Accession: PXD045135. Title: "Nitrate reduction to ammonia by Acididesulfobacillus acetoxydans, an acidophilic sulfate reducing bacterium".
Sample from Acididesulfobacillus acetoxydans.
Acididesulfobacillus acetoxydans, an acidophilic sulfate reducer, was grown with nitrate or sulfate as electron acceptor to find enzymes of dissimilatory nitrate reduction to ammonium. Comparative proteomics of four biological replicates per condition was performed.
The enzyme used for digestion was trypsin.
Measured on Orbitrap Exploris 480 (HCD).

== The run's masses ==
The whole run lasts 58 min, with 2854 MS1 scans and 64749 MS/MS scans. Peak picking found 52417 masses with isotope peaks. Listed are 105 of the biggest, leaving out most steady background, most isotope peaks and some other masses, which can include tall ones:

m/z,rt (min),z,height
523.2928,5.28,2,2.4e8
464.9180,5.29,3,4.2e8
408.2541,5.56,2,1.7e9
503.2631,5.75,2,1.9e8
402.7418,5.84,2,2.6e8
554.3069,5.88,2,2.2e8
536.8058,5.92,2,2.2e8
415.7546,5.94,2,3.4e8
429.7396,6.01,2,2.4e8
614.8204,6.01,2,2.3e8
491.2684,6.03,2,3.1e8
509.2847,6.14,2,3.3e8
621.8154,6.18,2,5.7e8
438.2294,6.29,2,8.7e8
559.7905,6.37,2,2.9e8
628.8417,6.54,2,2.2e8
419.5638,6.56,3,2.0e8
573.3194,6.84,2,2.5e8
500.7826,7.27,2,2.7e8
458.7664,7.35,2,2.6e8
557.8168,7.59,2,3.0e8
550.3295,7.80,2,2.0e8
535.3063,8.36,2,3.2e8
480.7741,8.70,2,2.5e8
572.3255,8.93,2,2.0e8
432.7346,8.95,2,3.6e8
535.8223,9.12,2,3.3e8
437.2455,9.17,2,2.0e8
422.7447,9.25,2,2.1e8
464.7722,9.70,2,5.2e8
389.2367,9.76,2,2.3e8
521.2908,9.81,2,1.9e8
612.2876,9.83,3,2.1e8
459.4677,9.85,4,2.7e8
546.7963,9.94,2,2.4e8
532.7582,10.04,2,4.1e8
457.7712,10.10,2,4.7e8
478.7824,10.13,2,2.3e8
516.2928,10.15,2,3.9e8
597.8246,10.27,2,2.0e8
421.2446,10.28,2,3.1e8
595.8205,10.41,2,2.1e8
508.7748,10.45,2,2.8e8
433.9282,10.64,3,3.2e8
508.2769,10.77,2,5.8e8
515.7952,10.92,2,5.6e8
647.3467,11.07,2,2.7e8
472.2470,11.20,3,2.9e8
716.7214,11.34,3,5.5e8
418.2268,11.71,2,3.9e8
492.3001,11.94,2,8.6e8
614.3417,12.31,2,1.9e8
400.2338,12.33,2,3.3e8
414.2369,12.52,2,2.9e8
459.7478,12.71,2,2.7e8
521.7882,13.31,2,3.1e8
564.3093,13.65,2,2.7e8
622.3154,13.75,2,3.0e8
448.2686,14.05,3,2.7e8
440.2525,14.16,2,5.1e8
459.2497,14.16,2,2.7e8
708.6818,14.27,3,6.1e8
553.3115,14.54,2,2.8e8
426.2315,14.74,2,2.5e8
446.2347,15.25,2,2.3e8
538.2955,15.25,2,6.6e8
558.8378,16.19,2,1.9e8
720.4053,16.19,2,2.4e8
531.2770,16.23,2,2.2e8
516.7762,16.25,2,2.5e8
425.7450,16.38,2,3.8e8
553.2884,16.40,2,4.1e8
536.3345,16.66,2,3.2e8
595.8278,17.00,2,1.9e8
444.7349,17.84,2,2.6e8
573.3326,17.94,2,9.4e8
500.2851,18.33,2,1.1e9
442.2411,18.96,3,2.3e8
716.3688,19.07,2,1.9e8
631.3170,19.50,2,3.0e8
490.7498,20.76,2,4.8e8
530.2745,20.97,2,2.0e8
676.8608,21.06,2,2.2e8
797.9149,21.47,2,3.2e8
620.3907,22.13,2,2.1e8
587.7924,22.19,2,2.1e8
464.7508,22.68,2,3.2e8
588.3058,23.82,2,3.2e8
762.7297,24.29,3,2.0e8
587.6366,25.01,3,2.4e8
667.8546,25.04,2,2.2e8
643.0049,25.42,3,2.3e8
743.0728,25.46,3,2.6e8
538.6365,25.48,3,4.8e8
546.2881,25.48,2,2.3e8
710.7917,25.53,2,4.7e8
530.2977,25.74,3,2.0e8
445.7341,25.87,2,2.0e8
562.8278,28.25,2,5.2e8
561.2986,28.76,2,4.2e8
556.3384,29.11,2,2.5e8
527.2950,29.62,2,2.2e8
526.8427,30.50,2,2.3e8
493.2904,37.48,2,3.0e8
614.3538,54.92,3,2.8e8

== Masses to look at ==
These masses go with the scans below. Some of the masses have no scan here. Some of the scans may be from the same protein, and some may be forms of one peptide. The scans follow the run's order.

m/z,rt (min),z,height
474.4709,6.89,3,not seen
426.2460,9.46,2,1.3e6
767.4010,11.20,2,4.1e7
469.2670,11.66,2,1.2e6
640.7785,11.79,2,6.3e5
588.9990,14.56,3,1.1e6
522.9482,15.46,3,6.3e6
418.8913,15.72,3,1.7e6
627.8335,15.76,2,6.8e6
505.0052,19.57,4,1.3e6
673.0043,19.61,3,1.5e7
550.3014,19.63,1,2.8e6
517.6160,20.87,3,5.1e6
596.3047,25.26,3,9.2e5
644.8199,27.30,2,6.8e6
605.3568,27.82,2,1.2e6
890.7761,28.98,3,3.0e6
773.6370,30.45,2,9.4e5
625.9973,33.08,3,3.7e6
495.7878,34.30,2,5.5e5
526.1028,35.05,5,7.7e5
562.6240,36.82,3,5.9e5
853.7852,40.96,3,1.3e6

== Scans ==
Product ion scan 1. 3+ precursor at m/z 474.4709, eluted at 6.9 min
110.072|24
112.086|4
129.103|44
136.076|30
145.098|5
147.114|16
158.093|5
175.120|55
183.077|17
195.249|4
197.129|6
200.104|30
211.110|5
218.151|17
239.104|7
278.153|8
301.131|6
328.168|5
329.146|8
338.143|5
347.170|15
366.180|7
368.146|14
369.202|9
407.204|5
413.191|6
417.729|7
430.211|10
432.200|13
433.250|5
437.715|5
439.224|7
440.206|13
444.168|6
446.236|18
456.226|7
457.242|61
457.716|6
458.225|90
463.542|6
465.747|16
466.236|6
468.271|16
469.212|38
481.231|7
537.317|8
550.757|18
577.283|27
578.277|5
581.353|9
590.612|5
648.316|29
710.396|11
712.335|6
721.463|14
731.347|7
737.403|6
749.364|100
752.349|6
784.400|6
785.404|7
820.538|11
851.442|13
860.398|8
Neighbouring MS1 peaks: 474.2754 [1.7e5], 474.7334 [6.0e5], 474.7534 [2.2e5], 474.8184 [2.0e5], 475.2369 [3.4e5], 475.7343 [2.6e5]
Peak annotations: no assignments
Proposed sequence: unassigned

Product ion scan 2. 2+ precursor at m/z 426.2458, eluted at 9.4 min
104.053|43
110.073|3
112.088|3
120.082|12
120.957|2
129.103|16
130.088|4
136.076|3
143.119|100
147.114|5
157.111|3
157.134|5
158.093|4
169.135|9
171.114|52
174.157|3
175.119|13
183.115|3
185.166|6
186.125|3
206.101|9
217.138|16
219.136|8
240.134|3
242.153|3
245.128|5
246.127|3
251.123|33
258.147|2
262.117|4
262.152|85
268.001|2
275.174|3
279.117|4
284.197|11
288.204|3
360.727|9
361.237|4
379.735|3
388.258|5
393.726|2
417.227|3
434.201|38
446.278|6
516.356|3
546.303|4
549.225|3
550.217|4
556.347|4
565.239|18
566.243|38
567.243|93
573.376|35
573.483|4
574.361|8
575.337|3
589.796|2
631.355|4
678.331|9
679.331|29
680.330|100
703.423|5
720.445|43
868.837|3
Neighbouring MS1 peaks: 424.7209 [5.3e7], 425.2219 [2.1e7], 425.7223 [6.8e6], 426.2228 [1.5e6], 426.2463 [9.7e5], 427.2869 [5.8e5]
Peak annotations: 104.053 -> Imm-M; 120.082 -> Imm-F; 129.103 -> y1-H2O; 130.088 -> y1-NH3; 147.114 -> y1; 251.123 -> a2; 258.147 -> y2-NH3; 275.174 -> y2; 279.117 -> b2; 360.727 -> y6(2+); 388.258 -> y3; 446.278 -> int. FGKL; 516.356 -> y4; 556.347 -> y5-NH3; 573.376 -> y5; 703.423 -> y6-NH3; 720.445 -> y6
Proposed sequence: MFGKLQK, probability 0.99

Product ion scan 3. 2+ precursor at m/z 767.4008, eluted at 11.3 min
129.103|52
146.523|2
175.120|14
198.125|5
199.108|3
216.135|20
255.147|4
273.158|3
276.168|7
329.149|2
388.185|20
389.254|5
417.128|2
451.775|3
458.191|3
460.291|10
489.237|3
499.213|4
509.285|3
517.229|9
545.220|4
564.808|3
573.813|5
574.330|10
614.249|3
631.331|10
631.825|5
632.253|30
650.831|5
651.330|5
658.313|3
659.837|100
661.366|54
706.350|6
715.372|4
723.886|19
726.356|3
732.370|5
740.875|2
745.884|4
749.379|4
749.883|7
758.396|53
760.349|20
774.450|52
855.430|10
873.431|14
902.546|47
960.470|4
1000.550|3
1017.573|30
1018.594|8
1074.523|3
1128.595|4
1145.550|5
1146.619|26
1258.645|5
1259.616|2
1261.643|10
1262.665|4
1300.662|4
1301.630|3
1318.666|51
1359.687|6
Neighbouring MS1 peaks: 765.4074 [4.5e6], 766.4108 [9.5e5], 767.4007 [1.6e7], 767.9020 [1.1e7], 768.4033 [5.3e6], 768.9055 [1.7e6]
Peak annotations: 175.120 -> y1; 198.125 -> b2-H2O; 199.108 -> b2-NH3; 216.135 -> b2; 255.147 -> b3-H2O; 273.158 -> b3; 276.168 -> y2; 388.185 -> b4; 389.254 -> y3; 417.128 -> int. GDED; 451.775 -> y8(2+); 460.291 -> y4; 499.213 -> b5-H2O; 509.285 -> y9(2+); 517.229 -> b5; 564.808 -> y10-H2O(2+); 573.813 -> y10(2+); 574.330 -> y5; 614.249 -> b6-H2O; 631.331 -> y11(2+); 632.253 -> b6; 650.831 -> y12-H2O(2+); 651.330 -> y12-NH3(2+); 659.837 -> y12(2+); 661.366 -> y6; 715.372 -> y13-NH3(2+); 723.886 -> y13(2+); 758.396 -> prec-H2O(2+); 760.349 -> b7; 774.450 -> y7; 855.430 -> b8-H2O; 873.431 -> b8; 902.546 -> y8; 960.470 -> b9; 1000.550 -> y9-NH3; 1017.573 -> y9; 1074.523 -> b10; 1128.595 -> y10-H2O; 1145.550 -> b11; 1146.619 -> y10; 1258.645 -> b12; 1261.643 -> y11; 1300.662 -> y12-H2O; 1301.630 -> y12-NH3; 1318.666 -> y12; 1359.687 -> b13
Proposed sequence: SKGDEDKLSNALTR, probability 0.99

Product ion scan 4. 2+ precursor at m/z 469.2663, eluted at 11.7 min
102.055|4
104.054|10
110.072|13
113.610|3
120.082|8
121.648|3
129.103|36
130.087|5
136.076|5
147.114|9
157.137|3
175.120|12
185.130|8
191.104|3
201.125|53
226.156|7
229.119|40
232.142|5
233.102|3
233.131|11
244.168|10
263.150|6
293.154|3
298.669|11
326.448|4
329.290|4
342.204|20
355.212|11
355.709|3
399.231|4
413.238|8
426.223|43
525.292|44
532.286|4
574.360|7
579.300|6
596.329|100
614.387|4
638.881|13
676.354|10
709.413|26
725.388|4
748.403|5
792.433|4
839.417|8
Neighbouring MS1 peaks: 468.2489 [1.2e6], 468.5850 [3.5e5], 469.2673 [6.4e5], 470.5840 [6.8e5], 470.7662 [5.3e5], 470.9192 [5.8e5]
Peak annotations: 110.072 -> Imm-H; 175.120 -> y1; 185.130 -> int. IA; 201.125 -> a2; 229.119 -> b2; 232.142 -> y2; 263.150 -> y5(2+); 298.669 -> y6(2+); 342.204 -> b3; 355.212 -> y7(2+); 413.238 -> b4; 426.223 -> y4; 525.292 -> y5; 579.300 -> y6-NH3; 596.329 -> y6; 709.413 -> y7
Proposed sequence: DLIAVGHGR, probability 0.99

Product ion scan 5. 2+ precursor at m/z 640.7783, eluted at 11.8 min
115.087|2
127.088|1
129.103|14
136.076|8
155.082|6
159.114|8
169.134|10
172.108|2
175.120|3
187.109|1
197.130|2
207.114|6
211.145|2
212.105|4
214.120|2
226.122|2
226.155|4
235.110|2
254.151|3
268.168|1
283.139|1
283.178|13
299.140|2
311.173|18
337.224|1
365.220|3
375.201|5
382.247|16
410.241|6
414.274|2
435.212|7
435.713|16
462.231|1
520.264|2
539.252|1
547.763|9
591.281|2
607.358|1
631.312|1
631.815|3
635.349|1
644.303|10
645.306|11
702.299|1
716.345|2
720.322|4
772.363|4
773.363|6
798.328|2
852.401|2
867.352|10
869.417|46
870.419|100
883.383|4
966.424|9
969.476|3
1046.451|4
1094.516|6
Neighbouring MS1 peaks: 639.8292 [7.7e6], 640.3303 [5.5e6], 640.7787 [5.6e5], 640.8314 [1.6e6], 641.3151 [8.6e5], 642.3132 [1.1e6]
Peak annotations: 129.103 -> y1-H2O; 136.076 -> Imm-Y; 187.109 -> y2-NH3; 207.114 -> a2; 235.110 -> b2; 462.231 -> y5; 591.281 -> y6; 720.322 -> y7; 883.383 -> y8; 1046.451 -> y9
Proposed sequence: AYYYEENGSGK, probability 0.90
Probably mixed in: VGGPVPGAPGDAER, 2+, precursor 639.83. Ions: 175.120 -> y1; 214.120 -> b3; 311.173 -> b4; 375.201 -> y3; 410.241 -> b5; 644.303 -> y6; 772.363 -> y8; 869.417 -> y9

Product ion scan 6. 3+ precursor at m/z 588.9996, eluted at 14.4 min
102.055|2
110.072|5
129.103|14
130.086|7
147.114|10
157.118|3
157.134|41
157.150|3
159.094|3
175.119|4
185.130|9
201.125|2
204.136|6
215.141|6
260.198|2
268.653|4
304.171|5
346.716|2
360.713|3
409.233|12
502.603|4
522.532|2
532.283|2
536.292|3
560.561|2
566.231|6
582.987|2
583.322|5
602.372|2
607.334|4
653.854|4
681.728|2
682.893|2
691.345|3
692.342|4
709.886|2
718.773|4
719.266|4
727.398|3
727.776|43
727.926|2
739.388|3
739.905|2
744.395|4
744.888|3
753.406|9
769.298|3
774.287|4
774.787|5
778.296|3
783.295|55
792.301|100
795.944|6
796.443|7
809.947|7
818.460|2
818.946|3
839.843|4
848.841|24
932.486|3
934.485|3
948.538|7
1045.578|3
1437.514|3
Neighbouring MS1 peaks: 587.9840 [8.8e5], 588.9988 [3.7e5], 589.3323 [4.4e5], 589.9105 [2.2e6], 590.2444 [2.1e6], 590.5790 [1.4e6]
Peak annotations: 102.055 -> Imm-E; 110.072 -> Imm-H; 129.103 -> y1-H2O; 130.086 -> y1-NH3; 147.114 -> y1; 260.198 -> y2; 268.653 -> b4(2+); 304.171 -> b5(2+); 360.713 -> b6(2+); 409.233 -> y7(2+); 536.292 -> b4; 583.322 -> prec-NH3(3+); 607.334 -> b5; 709.886 -> b12(2+); 739.388 -> y13-H2O(2+); 744.395 -> b13-H2O(2+); 744.888 -> b13-NH3(2+); 753.406 -> b13(2+); 795.944 -> y14-H2O(2+); 796.443 -> y14-H2O(2+)+i; 809.947 -> b14(2+); 932.486 -> y8; 948.538 -> b8; 1045.578 -> y9
Proposed sequence: RLEHALLDGREQSLK, probability 0.99

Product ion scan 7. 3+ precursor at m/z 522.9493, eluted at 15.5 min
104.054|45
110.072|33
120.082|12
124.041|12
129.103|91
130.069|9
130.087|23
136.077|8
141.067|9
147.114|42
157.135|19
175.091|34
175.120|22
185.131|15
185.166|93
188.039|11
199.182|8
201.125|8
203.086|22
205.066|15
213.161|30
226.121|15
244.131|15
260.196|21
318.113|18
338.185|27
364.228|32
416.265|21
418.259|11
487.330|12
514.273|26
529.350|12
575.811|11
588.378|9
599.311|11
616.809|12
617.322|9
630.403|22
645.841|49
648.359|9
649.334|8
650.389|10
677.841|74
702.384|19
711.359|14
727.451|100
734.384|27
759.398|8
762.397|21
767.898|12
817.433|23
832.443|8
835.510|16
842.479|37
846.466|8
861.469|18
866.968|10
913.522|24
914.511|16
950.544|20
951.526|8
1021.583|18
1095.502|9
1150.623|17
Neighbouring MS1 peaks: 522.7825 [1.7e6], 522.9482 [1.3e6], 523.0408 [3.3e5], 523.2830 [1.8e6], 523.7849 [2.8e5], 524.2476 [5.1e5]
Peak annotations: 104.054 -> Imm-M; 129.103 -> y1-H2O; 130.087 -> y1-NH3; 136.077 -> Imm-Y; 147.114 -> y1; 185.166 -> a2; 213.161 -> b2; 260.196 -> y2; 418.259 -> y7(2+); 487.330 -> y4; 575.811 -> y10(2+); 645.841 -> y12-CH4SO(2+); 649.334 -> y11(2+); 650.389 -> y5; 677.841 -> y12(2+); 702.384 -> y13-CH4SO(2+); 734.384 -> y13(2+); 835.510 -> y7; 950.544 -> y8; 1021.583 -> y9; 1150.623 -> y10
Proposed sequence: VLGM[+15.9949]EADGKYQVIK, probability 0.99
Probably mixed in: MADPTIIQR, 2+, precursor 522.78. Ions: 175.120 -> y1; 203.086 -> b2; 318.113 -> b3; 416.265 -> y3; 529.350 -> y4; 630.403 -> y5; 727.451 -> y6; 842.479 -> y7; 913.522 -> y8

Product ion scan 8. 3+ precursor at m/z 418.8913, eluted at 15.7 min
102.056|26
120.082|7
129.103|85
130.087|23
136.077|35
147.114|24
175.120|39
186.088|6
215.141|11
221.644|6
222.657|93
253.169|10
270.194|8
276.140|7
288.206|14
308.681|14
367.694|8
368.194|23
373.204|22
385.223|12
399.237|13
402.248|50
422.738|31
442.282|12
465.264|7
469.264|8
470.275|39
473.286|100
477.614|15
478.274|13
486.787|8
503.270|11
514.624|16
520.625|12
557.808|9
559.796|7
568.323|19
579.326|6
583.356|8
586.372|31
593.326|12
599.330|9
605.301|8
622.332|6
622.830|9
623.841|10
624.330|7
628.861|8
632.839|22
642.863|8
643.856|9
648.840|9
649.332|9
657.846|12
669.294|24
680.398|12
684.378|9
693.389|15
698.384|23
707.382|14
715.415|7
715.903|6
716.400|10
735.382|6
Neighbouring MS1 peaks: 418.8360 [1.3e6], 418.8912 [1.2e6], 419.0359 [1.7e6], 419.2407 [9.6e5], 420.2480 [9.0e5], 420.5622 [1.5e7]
Peak annotations: 102.056 -> Imm-E; 136.077 -> Imm-Y; 175.120 -> y1; 270.194 -> y2-H2O; 276.140 -> b2; 288.206 -> y2; 385.223 -> y3-NH3; 402.248 -> y3; 473.286 -> y4; 586.372 -> y5; 605.301 -> b5-CH4SO; 669.294 -> b5; 698.384 -> y6-NH3; 715.415 -> y6
Proposed sequence: M[+15.9949]KTYELANLR, probability 0.99

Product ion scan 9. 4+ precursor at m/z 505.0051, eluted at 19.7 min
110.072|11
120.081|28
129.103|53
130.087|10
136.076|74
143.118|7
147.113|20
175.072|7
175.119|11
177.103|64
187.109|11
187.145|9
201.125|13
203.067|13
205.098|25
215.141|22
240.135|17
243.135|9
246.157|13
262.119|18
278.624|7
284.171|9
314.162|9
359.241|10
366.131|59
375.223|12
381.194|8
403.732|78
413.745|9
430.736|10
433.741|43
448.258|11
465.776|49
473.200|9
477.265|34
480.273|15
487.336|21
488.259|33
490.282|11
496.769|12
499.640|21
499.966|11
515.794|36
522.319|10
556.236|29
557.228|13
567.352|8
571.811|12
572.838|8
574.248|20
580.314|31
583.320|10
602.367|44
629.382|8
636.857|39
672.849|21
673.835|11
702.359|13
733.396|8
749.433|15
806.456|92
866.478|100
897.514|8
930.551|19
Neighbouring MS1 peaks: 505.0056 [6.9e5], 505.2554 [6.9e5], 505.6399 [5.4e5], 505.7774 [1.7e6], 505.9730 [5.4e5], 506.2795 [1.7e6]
Peak annotations: 110.072 -> Imm-H; 129.103 -> y1-H2O; 130.087 -> y1-NH3; 136.076 -> Imm-Y; 147.113 -> y1; 187.109 -> b2; 284.171 -> y2; 366.131 -> int. SDY; 433.741 -> y7(2+); 473.200 -> b5; 490.282 -> y8(2+); 556.236 -> b6-H2O; 557.228 -> b6-NH3; 571.811 -> y9(2+); 574.248 -> b6; 672.849 -> y11(2+); 866.478 -> y7
Proposed sequence: VSDGNTVSDYLPEEVKHK, probability 0.99
Probably mixed in: GFGFDKIAR, 2+, precursor 505.78. Ions: 175.119 -> y1; 205.098 -> b2; 246.157 -> y2; 262.119 -> b3; 359.241 -> y3; 487.336 -> y4; 602.367 -> y5; 749.433 -> y6; 806.456 -> y7

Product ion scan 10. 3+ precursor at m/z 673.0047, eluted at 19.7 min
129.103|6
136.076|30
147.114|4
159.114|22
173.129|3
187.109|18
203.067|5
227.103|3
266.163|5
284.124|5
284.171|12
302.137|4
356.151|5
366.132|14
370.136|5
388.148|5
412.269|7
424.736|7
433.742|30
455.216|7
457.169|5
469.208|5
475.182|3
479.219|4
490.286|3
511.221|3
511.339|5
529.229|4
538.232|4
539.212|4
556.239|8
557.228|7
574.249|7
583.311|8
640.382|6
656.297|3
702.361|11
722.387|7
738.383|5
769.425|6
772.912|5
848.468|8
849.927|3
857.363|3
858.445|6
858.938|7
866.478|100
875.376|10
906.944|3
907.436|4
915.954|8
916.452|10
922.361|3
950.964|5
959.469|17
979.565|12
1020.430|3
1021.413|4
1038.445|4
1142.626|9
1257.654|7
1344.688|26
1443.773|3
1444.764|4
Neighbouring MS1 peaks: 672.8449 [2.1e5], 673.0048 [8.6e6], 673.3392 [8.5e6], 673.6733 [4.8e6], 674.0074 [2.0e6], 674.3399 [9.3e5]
The same neutral mass as scan 9, at another charge and at about the same time. Recurring here: scan 9's b2, b6, y1, y2, y7, y7(2+) and y8(2+).
Peak annotations: 129.103 -> y1-H2O; 136.076 -> Imm-Y; 147.114 -> y1; 159.114 -> a2; 187.109 -> b2; 203.067 -> int. SD; 227.103 -> int. PE; 266.163 -> y2-H2O; 284.124 -> b3-H2O; 284.171 -> y2; 302.137 -> b3; 366.132 -> int. SDY; 388.148 -> int. DGNT; 412.269 -> y3; 424.736 -> y7-H2O(2+); 433.742 -> y7(2+); 455.216 -> int. PEEV; 479.219 -> int. SDYL; 490.286 -> y8(2+); 511.339 -> y4; 556.239 -> b6-H2O; 557.228 -> b6-NH3; 574.249 -> b6; 583.311 -> int. PEEVK; 640.382 -> y5; 656.297 -> b7-NH3; 722.387 -> y12(2+); 769.425 -> y6; 772.912 -> y13(2+); 848.468 -> y7-H2O; 849.927 -> y15-NH3(2+); 857.363 -> b9-H2O; 858.445 -> y15(2+); 866.478 -> y7; 875.376 -> b9; 906.944 -> y16-H2O(2+); 907.436 -> y16-NH3(2+); 915.954 -> y16(2+); 916.452 -> y16(2+)+i; 950.964 -> y17-NH3(2+); 959.469 -> y17(2+); 979.565 -> y8; 1020.430 -> b10-H2O; 1021.413 -> b10-NH3; 1038.445 -> b10; 1142.626 -> y9; 1257.654 -> y10; 1344.688 -> y11
Proposed sequence: VSDGNTVSDYLPEEVKHK, probability 0.99

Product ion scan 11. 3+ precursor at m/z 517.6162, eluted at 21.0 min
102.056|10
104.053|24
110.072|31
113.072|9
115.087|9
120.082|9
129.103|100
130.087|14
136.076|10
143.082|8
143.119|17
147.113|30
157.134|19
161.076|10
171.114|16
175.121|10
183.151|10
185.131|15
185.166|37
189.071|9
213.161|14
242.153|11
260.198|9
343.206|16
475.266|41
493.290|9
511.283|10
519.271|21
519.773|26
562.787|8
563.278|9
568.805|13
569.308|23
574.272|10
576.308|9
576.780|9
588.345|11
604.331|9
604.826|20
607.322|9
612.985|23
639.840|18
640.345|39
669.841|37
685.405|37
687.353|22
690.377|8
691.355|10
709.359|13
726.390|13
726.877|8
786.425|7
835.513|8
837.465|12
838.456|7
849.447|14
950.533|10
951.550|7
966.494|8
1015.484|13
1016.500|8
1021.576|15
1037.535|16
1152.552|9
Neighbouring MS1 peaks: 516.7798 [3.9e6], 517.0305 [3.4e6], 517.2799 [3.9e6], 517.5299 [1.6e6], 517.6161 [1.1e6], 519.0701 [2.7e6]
Relative to scan 7, the neutral mass is about 16.00 Da lighter. Shared peaks include that scan's b2, y1, y2, y7, y8 and y9. Shifted by that mass, divided by the ion's charge: that scan's y12(2+) to 669.841, y13(2+) to 726.390.
Peak annotations: 102.056 -> Imm-E; 104.053 -> Imm-M; 129.103 -> y1-H2O; 130.087 -> y1-NH3; 136.076 -> Imm-Y; 147.113 -> y1; 185.166 -> a2; 213.161 -> b2; 260.198 -> y2; 511.283 -> y9(2+); 669.841 -> y12(2+); 726.390 -> y13(2+); 835.513 -> y7; 950.533 -> y8; 1021.576 -> y9
Proposed sequence: VLGMEADGKYQVIK, probability 0.99
Probably mixed in: MNKAELVAAVAEKTDMSKK, 4+, precursor 516.78. Ions: 574.272 -> b5; 687.353 -> b6; 709.359 -> y6; 786.425 -> b7; 966.494 -> y8; 1037.535 -> y9

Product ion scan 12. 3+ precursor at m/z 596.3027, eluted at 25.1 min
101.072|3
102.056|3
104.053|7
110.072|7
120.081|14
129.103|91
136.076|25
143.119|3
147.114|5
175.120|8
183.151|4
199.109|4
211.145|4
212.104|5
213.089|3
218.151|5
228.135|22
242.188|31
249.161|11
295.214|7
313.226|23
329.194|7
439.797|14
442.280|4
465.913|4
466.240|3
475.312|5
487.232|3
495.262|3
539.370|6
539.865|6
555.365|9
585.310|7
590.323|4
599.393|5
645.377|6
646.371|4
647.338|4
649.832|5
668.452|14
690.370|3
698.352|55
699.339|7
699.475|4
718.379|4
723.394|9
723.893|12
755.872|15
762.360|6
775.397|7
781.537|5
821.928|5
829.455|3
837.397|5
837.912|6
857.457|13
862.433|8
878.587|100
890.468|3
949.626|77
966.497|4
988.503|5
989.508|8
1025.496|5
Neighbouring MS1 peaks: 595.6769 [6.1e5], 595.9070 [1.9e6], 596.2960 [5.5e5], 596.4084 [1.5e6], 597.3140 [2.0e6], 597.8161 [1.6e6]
Peak annotations: 102.056 -> Imm-E; 120.081 -> Imm-F; 136.076 -> Imm-Y; 175.120 -> y1; 249.161 -> a2; 495.262 -> y8-NH3(2+); 585.310 -> y9(2+); 649.832 -> y10(2+); 698.352 -> y11(2+); 755.872 -> y12(2+); 837.397 -> y13(2+)
Proposed sequence: LYDPEYFSVREVNR, probability 0.90
Probably mixed in: LKAPIILIGPR, 2+, precursor 595.91. Ions: 242.188 -> b2; 313.226 -> b3; 329.194 -> y3; 442.280 -> y4; 555.365 -> y5; 668.452 -> y6; 781.537 -> y7; 878.587 -> y8; 949.626 -> y9

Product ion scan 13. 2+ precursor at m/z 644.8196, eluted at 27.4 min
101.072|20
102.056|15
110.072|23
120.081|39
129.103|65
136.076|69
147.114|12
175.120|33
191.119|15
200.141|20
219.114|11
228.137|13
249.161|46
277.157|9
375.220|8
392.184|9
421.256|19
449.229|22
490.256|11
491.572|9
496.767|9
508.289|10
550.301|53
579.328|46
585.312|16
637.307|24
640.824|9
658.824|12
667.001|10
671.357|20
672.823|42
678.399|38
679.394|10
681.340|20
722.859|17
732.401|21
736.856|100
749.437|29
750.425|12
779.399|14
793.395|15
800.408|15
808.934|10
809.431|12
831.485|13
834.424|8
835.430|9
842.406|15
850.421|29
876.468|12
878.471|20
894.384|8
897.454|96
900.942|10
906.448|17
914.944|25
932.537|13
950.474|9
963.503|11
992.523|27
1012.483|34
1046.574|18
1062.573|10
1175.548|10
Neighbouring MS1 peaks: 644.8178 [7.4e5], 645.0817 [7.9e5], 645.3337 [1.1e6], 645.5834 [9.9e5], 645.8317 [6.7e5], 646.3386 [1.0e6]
Peak annotations: 102.056 -> Imm-E; 120.081 -> Imm-F; 136.076 -> Imm-Y; 175.120 -> y1; 249.161 -> a2; 277.157 -> b2; 392.184 -> b3; 449.229 -> y7(2+); 508.289 -> y4; 671.357 -> y5; 800.408 -> y6; 897.454 -> y7; 1012.483 -> y8; 1175.548 -> y9
Proposed sequence: LYDPEYFSVR, probability 0.99
Probably mixed in: PIRPDERDYMAQINEAKEFVR, 4+, precursor 645.08. Ions: 421.256 -> y3; 550.301 -> y4; 579.328 -> b5; 678.399 -> y5; 749.437 -> y6; 992.523 -> y8

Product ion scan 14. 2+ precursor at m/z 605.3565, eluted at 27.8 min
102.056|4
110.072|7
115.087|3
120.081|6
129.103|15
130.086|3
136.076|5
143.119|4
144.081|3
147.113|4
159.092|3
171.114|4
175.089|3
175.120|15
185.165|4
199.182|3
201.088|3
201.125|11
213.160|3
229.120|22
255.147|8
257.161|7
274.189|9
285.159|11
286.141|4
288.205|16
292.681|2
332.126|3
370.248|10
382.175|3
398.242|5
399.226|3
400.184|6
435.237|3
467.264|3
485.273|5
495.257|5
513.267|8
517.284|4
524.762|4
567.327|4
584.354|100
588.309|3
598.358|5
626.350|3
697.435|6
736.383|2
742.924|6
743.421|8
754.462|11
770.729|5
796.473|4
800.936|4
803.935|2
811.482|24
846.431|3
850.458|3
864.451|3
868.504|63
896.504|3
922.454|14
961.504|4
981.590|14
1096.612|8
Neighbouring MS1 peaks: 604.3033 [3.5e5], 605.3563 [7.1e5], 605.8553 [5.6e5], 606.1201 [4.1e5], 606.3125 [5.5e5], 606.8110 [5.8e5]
Peak annotations: 143.119 -> int. LG-CO; 171.114 -> int. LG; 175.120 -> y1; 201.125 -> a2; 229.120 -> b2; 285.159 -> int. LGGG; 286.141 -> int. DLG; 288.205 -> y2; 399.226 -> b4; 485.273 -> a6; 495.257 -> b6-H2O; 513.267 -> b6; 567.327 -> y5-NH3; 584.354 -> y5; 598.358 -> a7; 626.350 -> b7; 697.435 -> y6; 754.462 -> y7; 811.482 -> y8; 868.504 -> y9; 981.590 -> y10; 1096.612 -> y11
Proposed sequence: LDLGGGIPAQLR, probability 0.99

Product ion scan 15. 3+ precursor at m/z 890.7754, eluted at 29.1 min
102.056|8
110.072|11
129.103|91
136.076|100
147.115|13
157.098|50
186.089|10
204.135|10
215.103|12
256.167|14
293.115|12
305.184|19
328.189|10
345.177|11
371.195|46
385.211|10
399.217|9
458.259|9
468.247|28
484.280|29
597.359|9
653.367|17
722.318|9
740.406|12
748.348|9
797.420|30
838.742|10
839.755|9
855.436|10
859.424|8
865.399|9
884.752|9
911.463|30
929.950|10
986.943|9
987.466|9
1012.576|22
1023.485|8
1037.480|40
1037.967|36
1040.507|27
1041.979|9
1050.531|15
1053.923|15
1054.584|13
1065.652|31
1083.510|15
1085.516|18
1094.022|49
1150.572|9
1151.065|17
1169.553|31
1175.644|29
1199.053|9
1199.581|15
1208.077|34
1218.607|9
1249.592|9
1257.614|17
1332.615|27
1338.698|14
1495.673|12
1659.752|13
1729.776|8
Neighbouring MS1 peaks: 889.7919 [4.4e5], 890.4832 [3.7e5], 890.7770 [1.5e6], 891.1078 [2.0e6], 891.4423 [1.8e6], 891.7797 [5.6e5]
Peak annotations: 102.056 -> Imm-E; 129.103 -> a2; 136.076 -> Imm-Y; 147.115 -> y1; 157.098 -> b2; 204.135 -> y2; 215.103 -> int. VD; 256.167 -> b3; 293.115 -> int. YE; 305.184 -> y3; 328.189 -> int. VDI; 345.177 -> int. TDK; 371.195 -> b4; 399.217 -> y8(2+); 468.247 -> y4; 484.280 -> b5; 597.359 -> b6; 653.367 -> y6; 740.406 -> y7; 748.348 -> y13(2+); 797.420 -> y8; 838.742 -> y22(3+); 865.399 -> y15(2+); 911.463 -> y9; 986.943 -> y17(2+); 1012.576 -> b10; 1023.485 -> y10-NH3; 1037.480 -> y18(2+); 1040.507 -> y10; 1085.516 -> y19-NH3(2+); 1094.022 -> y19(2+); 1150.572 -> y20(2+); 1151.065 -> y20(2+)+i; 1169.553 -> y11; 1175.644 -> b11; 1199.581 -> y21-NH3(2+); 1208.077 -> y21(2+); 1257.614 -> y22(2+); 1332.615 -> y12; 1338.698 -> b12; 1495.673 -> y13; 1729.776 -> y15
Proposed sequence: GVVDILTDKAYYYEENGSGKYTGK, probability 0.99

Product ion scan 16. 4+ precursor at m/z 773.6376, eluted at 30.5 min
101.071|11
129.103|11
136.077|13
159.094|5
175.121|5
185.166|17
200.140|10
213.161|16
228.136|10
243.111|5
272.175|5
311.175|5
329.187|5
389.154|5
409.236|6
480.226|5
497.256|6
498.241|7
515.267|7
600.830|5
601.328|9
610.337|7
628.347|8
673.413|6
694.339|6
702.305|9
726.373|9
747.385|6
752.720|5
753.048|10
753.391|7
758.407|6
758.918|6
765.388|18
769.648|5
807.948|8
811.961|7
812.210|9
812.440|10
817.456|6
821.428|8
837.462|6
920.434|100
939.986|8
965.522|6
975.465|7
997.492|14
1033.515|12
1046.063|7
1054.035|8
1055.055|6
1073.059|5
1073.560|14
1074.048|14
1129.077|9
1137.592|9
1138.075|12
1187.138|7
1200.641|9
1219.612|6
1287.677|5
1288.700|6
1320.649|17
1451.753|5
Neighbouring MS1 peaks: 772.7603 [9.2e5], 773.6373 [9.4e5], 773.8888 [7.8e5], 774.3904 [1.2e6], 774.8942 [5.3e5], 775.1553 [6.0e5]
Peak annotations: no assignments
Proposed sequence: unknown

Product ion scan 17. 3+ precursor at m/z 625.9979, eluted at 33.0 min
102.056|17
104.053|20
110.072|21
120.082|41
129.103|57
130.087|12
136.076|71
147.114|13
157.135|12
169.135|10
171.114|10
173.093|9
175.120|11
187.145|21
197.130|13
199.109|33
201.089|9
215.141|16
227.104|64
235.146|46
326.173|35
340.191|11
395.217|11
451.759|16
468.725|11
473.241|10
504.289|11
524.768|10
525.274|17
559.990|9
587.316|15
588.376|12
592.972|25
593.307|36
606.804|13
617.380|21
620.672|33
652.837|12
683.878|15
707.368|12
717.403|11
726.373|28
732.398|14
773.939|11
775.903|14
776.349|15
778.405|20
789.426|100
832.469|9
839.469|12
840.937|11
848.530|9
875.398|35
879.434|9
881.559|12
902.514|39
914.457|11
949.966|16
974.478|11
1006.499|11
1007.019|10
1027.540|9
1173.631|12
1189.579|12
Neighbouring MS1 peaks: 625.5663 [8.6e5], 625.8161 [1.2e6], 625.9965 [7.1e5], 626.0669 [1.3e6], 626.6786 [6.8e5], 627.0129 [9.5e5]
Peak annotations: 102.056 -> Imm-E; 104.053 -> Imm-M; 120.082 -> Imm-F; 169.135 -> a2; 175.120 -> y1; 197.130 -> b2; 326.173 -> b3; 395.217 -> y7(2+); 451.759 -> y8(2+); 473.241 -> int. PEVF; 504.289 -> y4; 587.316 -> y11(2+); 592.972 -> y16(3+); 593.307 -> y16(3+)+i; 617.380 -> y5; 652.837 -> y12(2+); 726.373 -> y13(2+); 732.398 -> y6; 775.903 -> y14(2+); 789.426 -> y7; 875.398 -> b8; 902.514 -> y8; 974.478 -> b9; 1173.631 -> y11
Proposed sequence: VPEVFMGDVIGDLNSKR, probability 0.99

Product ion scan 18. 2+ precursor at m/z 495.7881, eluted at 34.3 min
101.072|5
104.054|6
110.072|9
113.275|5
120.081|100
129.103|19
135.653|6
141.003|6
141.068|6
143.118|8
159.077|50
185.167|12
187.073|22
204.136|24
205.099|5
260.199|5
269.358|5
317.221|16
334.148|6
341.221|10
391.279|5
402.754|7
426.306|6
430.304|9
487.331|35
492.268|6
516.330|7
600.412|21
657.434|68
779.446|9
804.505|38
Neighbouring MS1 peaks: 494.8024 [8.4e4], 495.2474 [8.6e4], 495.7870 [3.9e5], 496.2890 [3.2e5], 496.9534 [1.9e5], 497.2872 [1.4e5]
Peak annotations: 120.081 -> Imm-F; 129.103 -> y1-H2O; 159.077 -> a2; 187.073 -> b2; 204.136 -> y2; 205.099 -> int. FG; 317.221 -> y3; 341.221 -> int. GLGL; 402.754 -> y8(2+); 430.304 -> y4; 487.331 -> y5; 600.412 -> y6; 657.434 -> y7; 804.505 -> y8
Proposed sequence: DAFGLGLLGK, probability 0.99

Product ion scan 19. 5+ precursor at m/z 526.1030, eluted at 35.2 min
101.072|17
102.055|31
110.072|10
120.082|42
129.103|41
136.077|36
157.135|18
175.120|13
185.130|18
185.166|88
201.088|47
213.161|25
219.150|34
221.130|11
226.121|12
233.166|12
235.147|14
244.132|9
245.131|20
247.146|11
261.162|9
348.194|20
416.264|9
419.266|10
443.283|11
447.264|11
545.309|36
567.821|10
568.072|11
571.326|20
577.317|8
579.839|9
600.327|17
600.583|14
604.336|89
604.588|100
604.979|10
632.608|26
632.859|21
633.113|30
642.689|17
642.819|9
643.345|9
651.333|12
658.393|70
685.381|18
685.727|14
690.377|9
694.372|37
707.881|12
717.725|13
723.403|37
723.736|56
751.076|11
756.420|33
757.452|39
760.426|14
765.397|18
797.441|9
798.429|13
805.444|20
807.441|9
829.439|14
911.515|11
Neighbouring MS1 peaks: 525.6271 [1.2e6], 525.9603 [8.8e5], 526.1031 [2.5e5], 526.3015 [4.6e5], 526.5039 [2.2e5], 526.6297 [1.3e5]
Peak annotations: 101.072 -> Imm-Q; 102.055 -> Imm-E; 120.082 -> Imm-F; 175.120 -> y1; 185.166 -> a2; 213.161 -> b2; 416.264 -> y3; 443.283 -> y7(2+); 545.309 -> y4; 642.689 -> y16(3+); 658.393 -> y5; 685.381 -> y17(3+); 723.403 -> y18(3+); 723.736 -> y18(3+)+i; 756.420 -> y19(3+); 805.444 -> y20(3+)
Proposed sequence: VIFVNKLDRENANLDKVLEQLR, probability 0.99

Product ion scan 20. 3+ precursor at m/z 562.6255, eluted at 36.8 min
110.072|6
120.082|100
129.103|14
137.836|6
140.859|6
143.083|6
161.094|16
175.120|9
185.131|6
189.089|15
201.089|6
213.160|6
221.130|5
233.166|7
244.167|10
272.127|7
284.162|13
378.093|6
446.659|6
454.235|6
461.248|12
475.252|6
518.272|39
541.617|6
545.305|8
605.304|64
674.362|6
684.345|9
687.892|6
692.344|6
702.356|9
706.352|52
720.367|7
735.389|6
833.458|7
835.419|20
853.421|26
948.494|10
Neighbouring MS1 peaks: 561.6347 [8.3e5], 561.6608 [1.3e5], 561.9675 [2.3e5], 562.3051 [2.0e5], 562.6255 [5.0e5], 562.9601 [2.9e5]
Peak annotations: 120.082 -> Imm-F; 161.094 -> a2; 175.120 -> y1; 185.131 -> int. LA; 189.089 -> b2; 201.089 -> int. AE; 272.127 -> int. AEA; 284.162 -> b3-H2O; 461.248 -> y4; 518.272 -> y5; 605.304 -> y6; 702.356 -> b7-H2O; 706.352 -> y7; 720.367 -> b7; 835.419 -> y8-H2O; 853.421 -> y8; 948.494 -> y9-H2O
Proposed sequence: TSLAEAFLFTSGATNR, probability 0.99

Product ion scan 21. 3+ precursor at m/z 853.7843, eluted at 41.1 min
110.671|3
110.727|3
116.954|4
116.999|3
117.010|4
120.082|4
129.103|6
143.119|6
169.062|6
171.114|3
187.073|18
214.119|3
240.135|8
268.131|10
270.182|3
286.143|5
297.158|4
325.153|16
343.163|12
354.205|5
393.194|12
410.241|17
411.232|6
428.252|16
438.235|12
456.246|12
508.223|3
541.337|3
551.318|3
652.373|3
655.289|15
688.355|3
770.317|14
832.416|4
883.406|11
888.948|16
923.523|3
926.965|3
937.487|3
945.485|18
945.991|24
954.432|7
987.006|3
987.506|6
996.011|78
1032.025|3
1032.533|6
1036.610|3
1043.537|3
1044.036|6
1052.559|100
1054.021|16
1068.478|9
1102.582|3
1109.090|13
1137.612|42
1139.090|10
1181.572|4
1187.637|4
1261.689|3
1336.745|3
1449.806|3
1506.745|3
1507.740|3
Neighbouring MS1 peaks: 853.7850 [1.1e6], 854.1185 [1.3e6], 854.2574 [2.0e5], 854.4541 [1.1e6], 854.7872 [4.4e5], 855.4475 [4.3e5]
Peak annotations: 120.082 -> Imm-F; 143.119 -> int. GI-CO; 169.062 -> b2-H2O; 171.114 -> int. GI; 187.073 -> b2; 214.119 -> int. GVG; 268.131 -> b3-H2O; 270.182 -> int. VGI; 286.143 -> b3; 325.153 -> b4-H2O; 343.163 -> b4; 393.194 -> y3; 428.252 -> a5; 438.235 -> b5-H2O; 456.246 -> b5; 508.223 -> y4; 551.318 -> b6-H2O; 652.373 -> b7-H2O; 655.289 -> y5; 770.317 -> y6; 883.406 -> y7; 888.948 -> y15(2+); 945.485 -> y16(2+); 945.991 -> y16(2+)+i; 954.432 -> y8; 987.006 -> y17-H2O(2+); 987.506 -> y17-NH3(2+); 996.011 -> y17(2+); 1043.537 -> y18-H2O(2+); 1044.036 -> y18-NH3(2+); 1052.559 -> y18(2+); 1068.478 -> y9; 1109.090 -> y19(2+); 1137.612 -> y20(2+); 1181.572 -> y10; 1261.689 -> b12-H2O; 1506.745 -> y13; 1507.740 -> y13+i
Proposed sequence: EGVGIITLNRPEVLNALDFDMSR, probability 0.99

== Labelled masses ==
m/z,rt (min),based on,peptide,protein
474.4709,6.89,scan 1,not assigned,-
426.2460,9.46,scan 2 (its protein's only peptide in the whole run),MFGKLQK,Sporulation protein YqfC (A0A8S0XDF9) (rests on one peptide)
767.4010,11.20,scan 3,SKGDEDKLSNALTR,Elongation factor G (A0A8S0VWZ4)
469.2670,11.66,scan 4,DLIAVGHGR,Glycosyltransferase family 36 (A0A8S0WYD3)
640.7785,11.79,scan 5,AYYYEENGSGK,Elongation factor G (A0A8S0VWZ4)
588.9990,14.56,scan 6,RLEHALLDGREQSLK,Plasmid pRiA4b ORF-3 protein (A0A8S0VY48)
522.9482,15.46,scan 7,VLGM[+15.9949]EADGKYQVIK,Elongation factor G (A0A8S0VWZ4)
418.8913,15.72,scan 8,M[+15.9949]KTYELANLR,Elongation factor G (A0A8S0VWZ4)
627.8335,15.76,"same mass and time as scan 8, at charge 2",M[+15.9949]KTYELANLR,Elongation factor G (A0A8S0VWZ4)
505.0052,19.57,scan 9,VSDGNTVSDYLPEEVKHK,Elongation factor G (A0A8S0VWZ4)
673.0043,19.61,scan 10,VSDGNTVSDYLPEEVKHK,Elongation factor G (A0A8S0VWZ4)
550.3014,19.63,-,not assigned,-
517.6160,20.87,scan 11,VLGMEADGKYQVIK,Elongation factor G (A0A8S0VWZ4)
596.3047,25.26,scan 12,LYDPEYFSVREVNR,Plasmid pRiA4b ORF-3 protein (A0A8S0VY48)
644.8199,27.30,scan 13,LYDPEYFSVR,Plasmid pRiA4b ORF-3 protein (A0A8S0VY48)
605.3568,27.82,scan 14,LDLGGGIPAQLR,Glycosyltransferase family 36 (A0A8S0WYD3)
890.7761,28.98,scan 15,GVVDILTDKAYYYEENGSGKYTGK,Elongation factor G (A0A8S0VWZ4)
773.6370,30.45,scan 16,not assigned,-
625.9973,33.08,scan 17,VPEVFMGDVIGDLNSKR,Elongation factor G (A0A8S0VWZ4)
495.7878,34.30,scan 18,DAFGLGLLGK,Plasmid pRiA4b ORF-3 protein (A0A8S0VY48)
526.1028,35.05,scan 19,VIFVNKLDRENANLDKVLEQLR,Elongation factor G (A0A8S0VWZ4)
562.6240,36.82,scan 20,TSLAEAFLFTSGATNR,Elongation factor G (A0A8S0VWZ4)
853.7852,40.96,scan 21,EGVGIITLNRPEVLNALDFDMSR,"1,2-epoxyphenylacetyl-CoA isomerase (A0A8S0VWT9)"

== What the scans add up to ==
- Scans 3, 5, 7, 8, 9, 10, 11, 15, 17, 19 and 20: 9 peptides of Elongation factor G (DEACI_2069, A0A8S0VWZ4). These scans cover residues 1-10, 23-38, 42-59, 130-151, 174-197, 394-407, 588-604 and 607-620 of its 673 residues.
- Scans 4 and 14: 2 peptides of Glycosyltransferase family 36 (DEACI_2088, A0A8S0WYD3). These scans cover residues 476-487 and 2058-2066 of its 3060 residues.
- Scans 6, 12, 13 and 18: 4 peptides of Plasmid pRiA4b ORF-3 protein (DEACI_1711, A0A8S0VY48). These scans cover residues 172-200 and 328-337 of its 351 residues.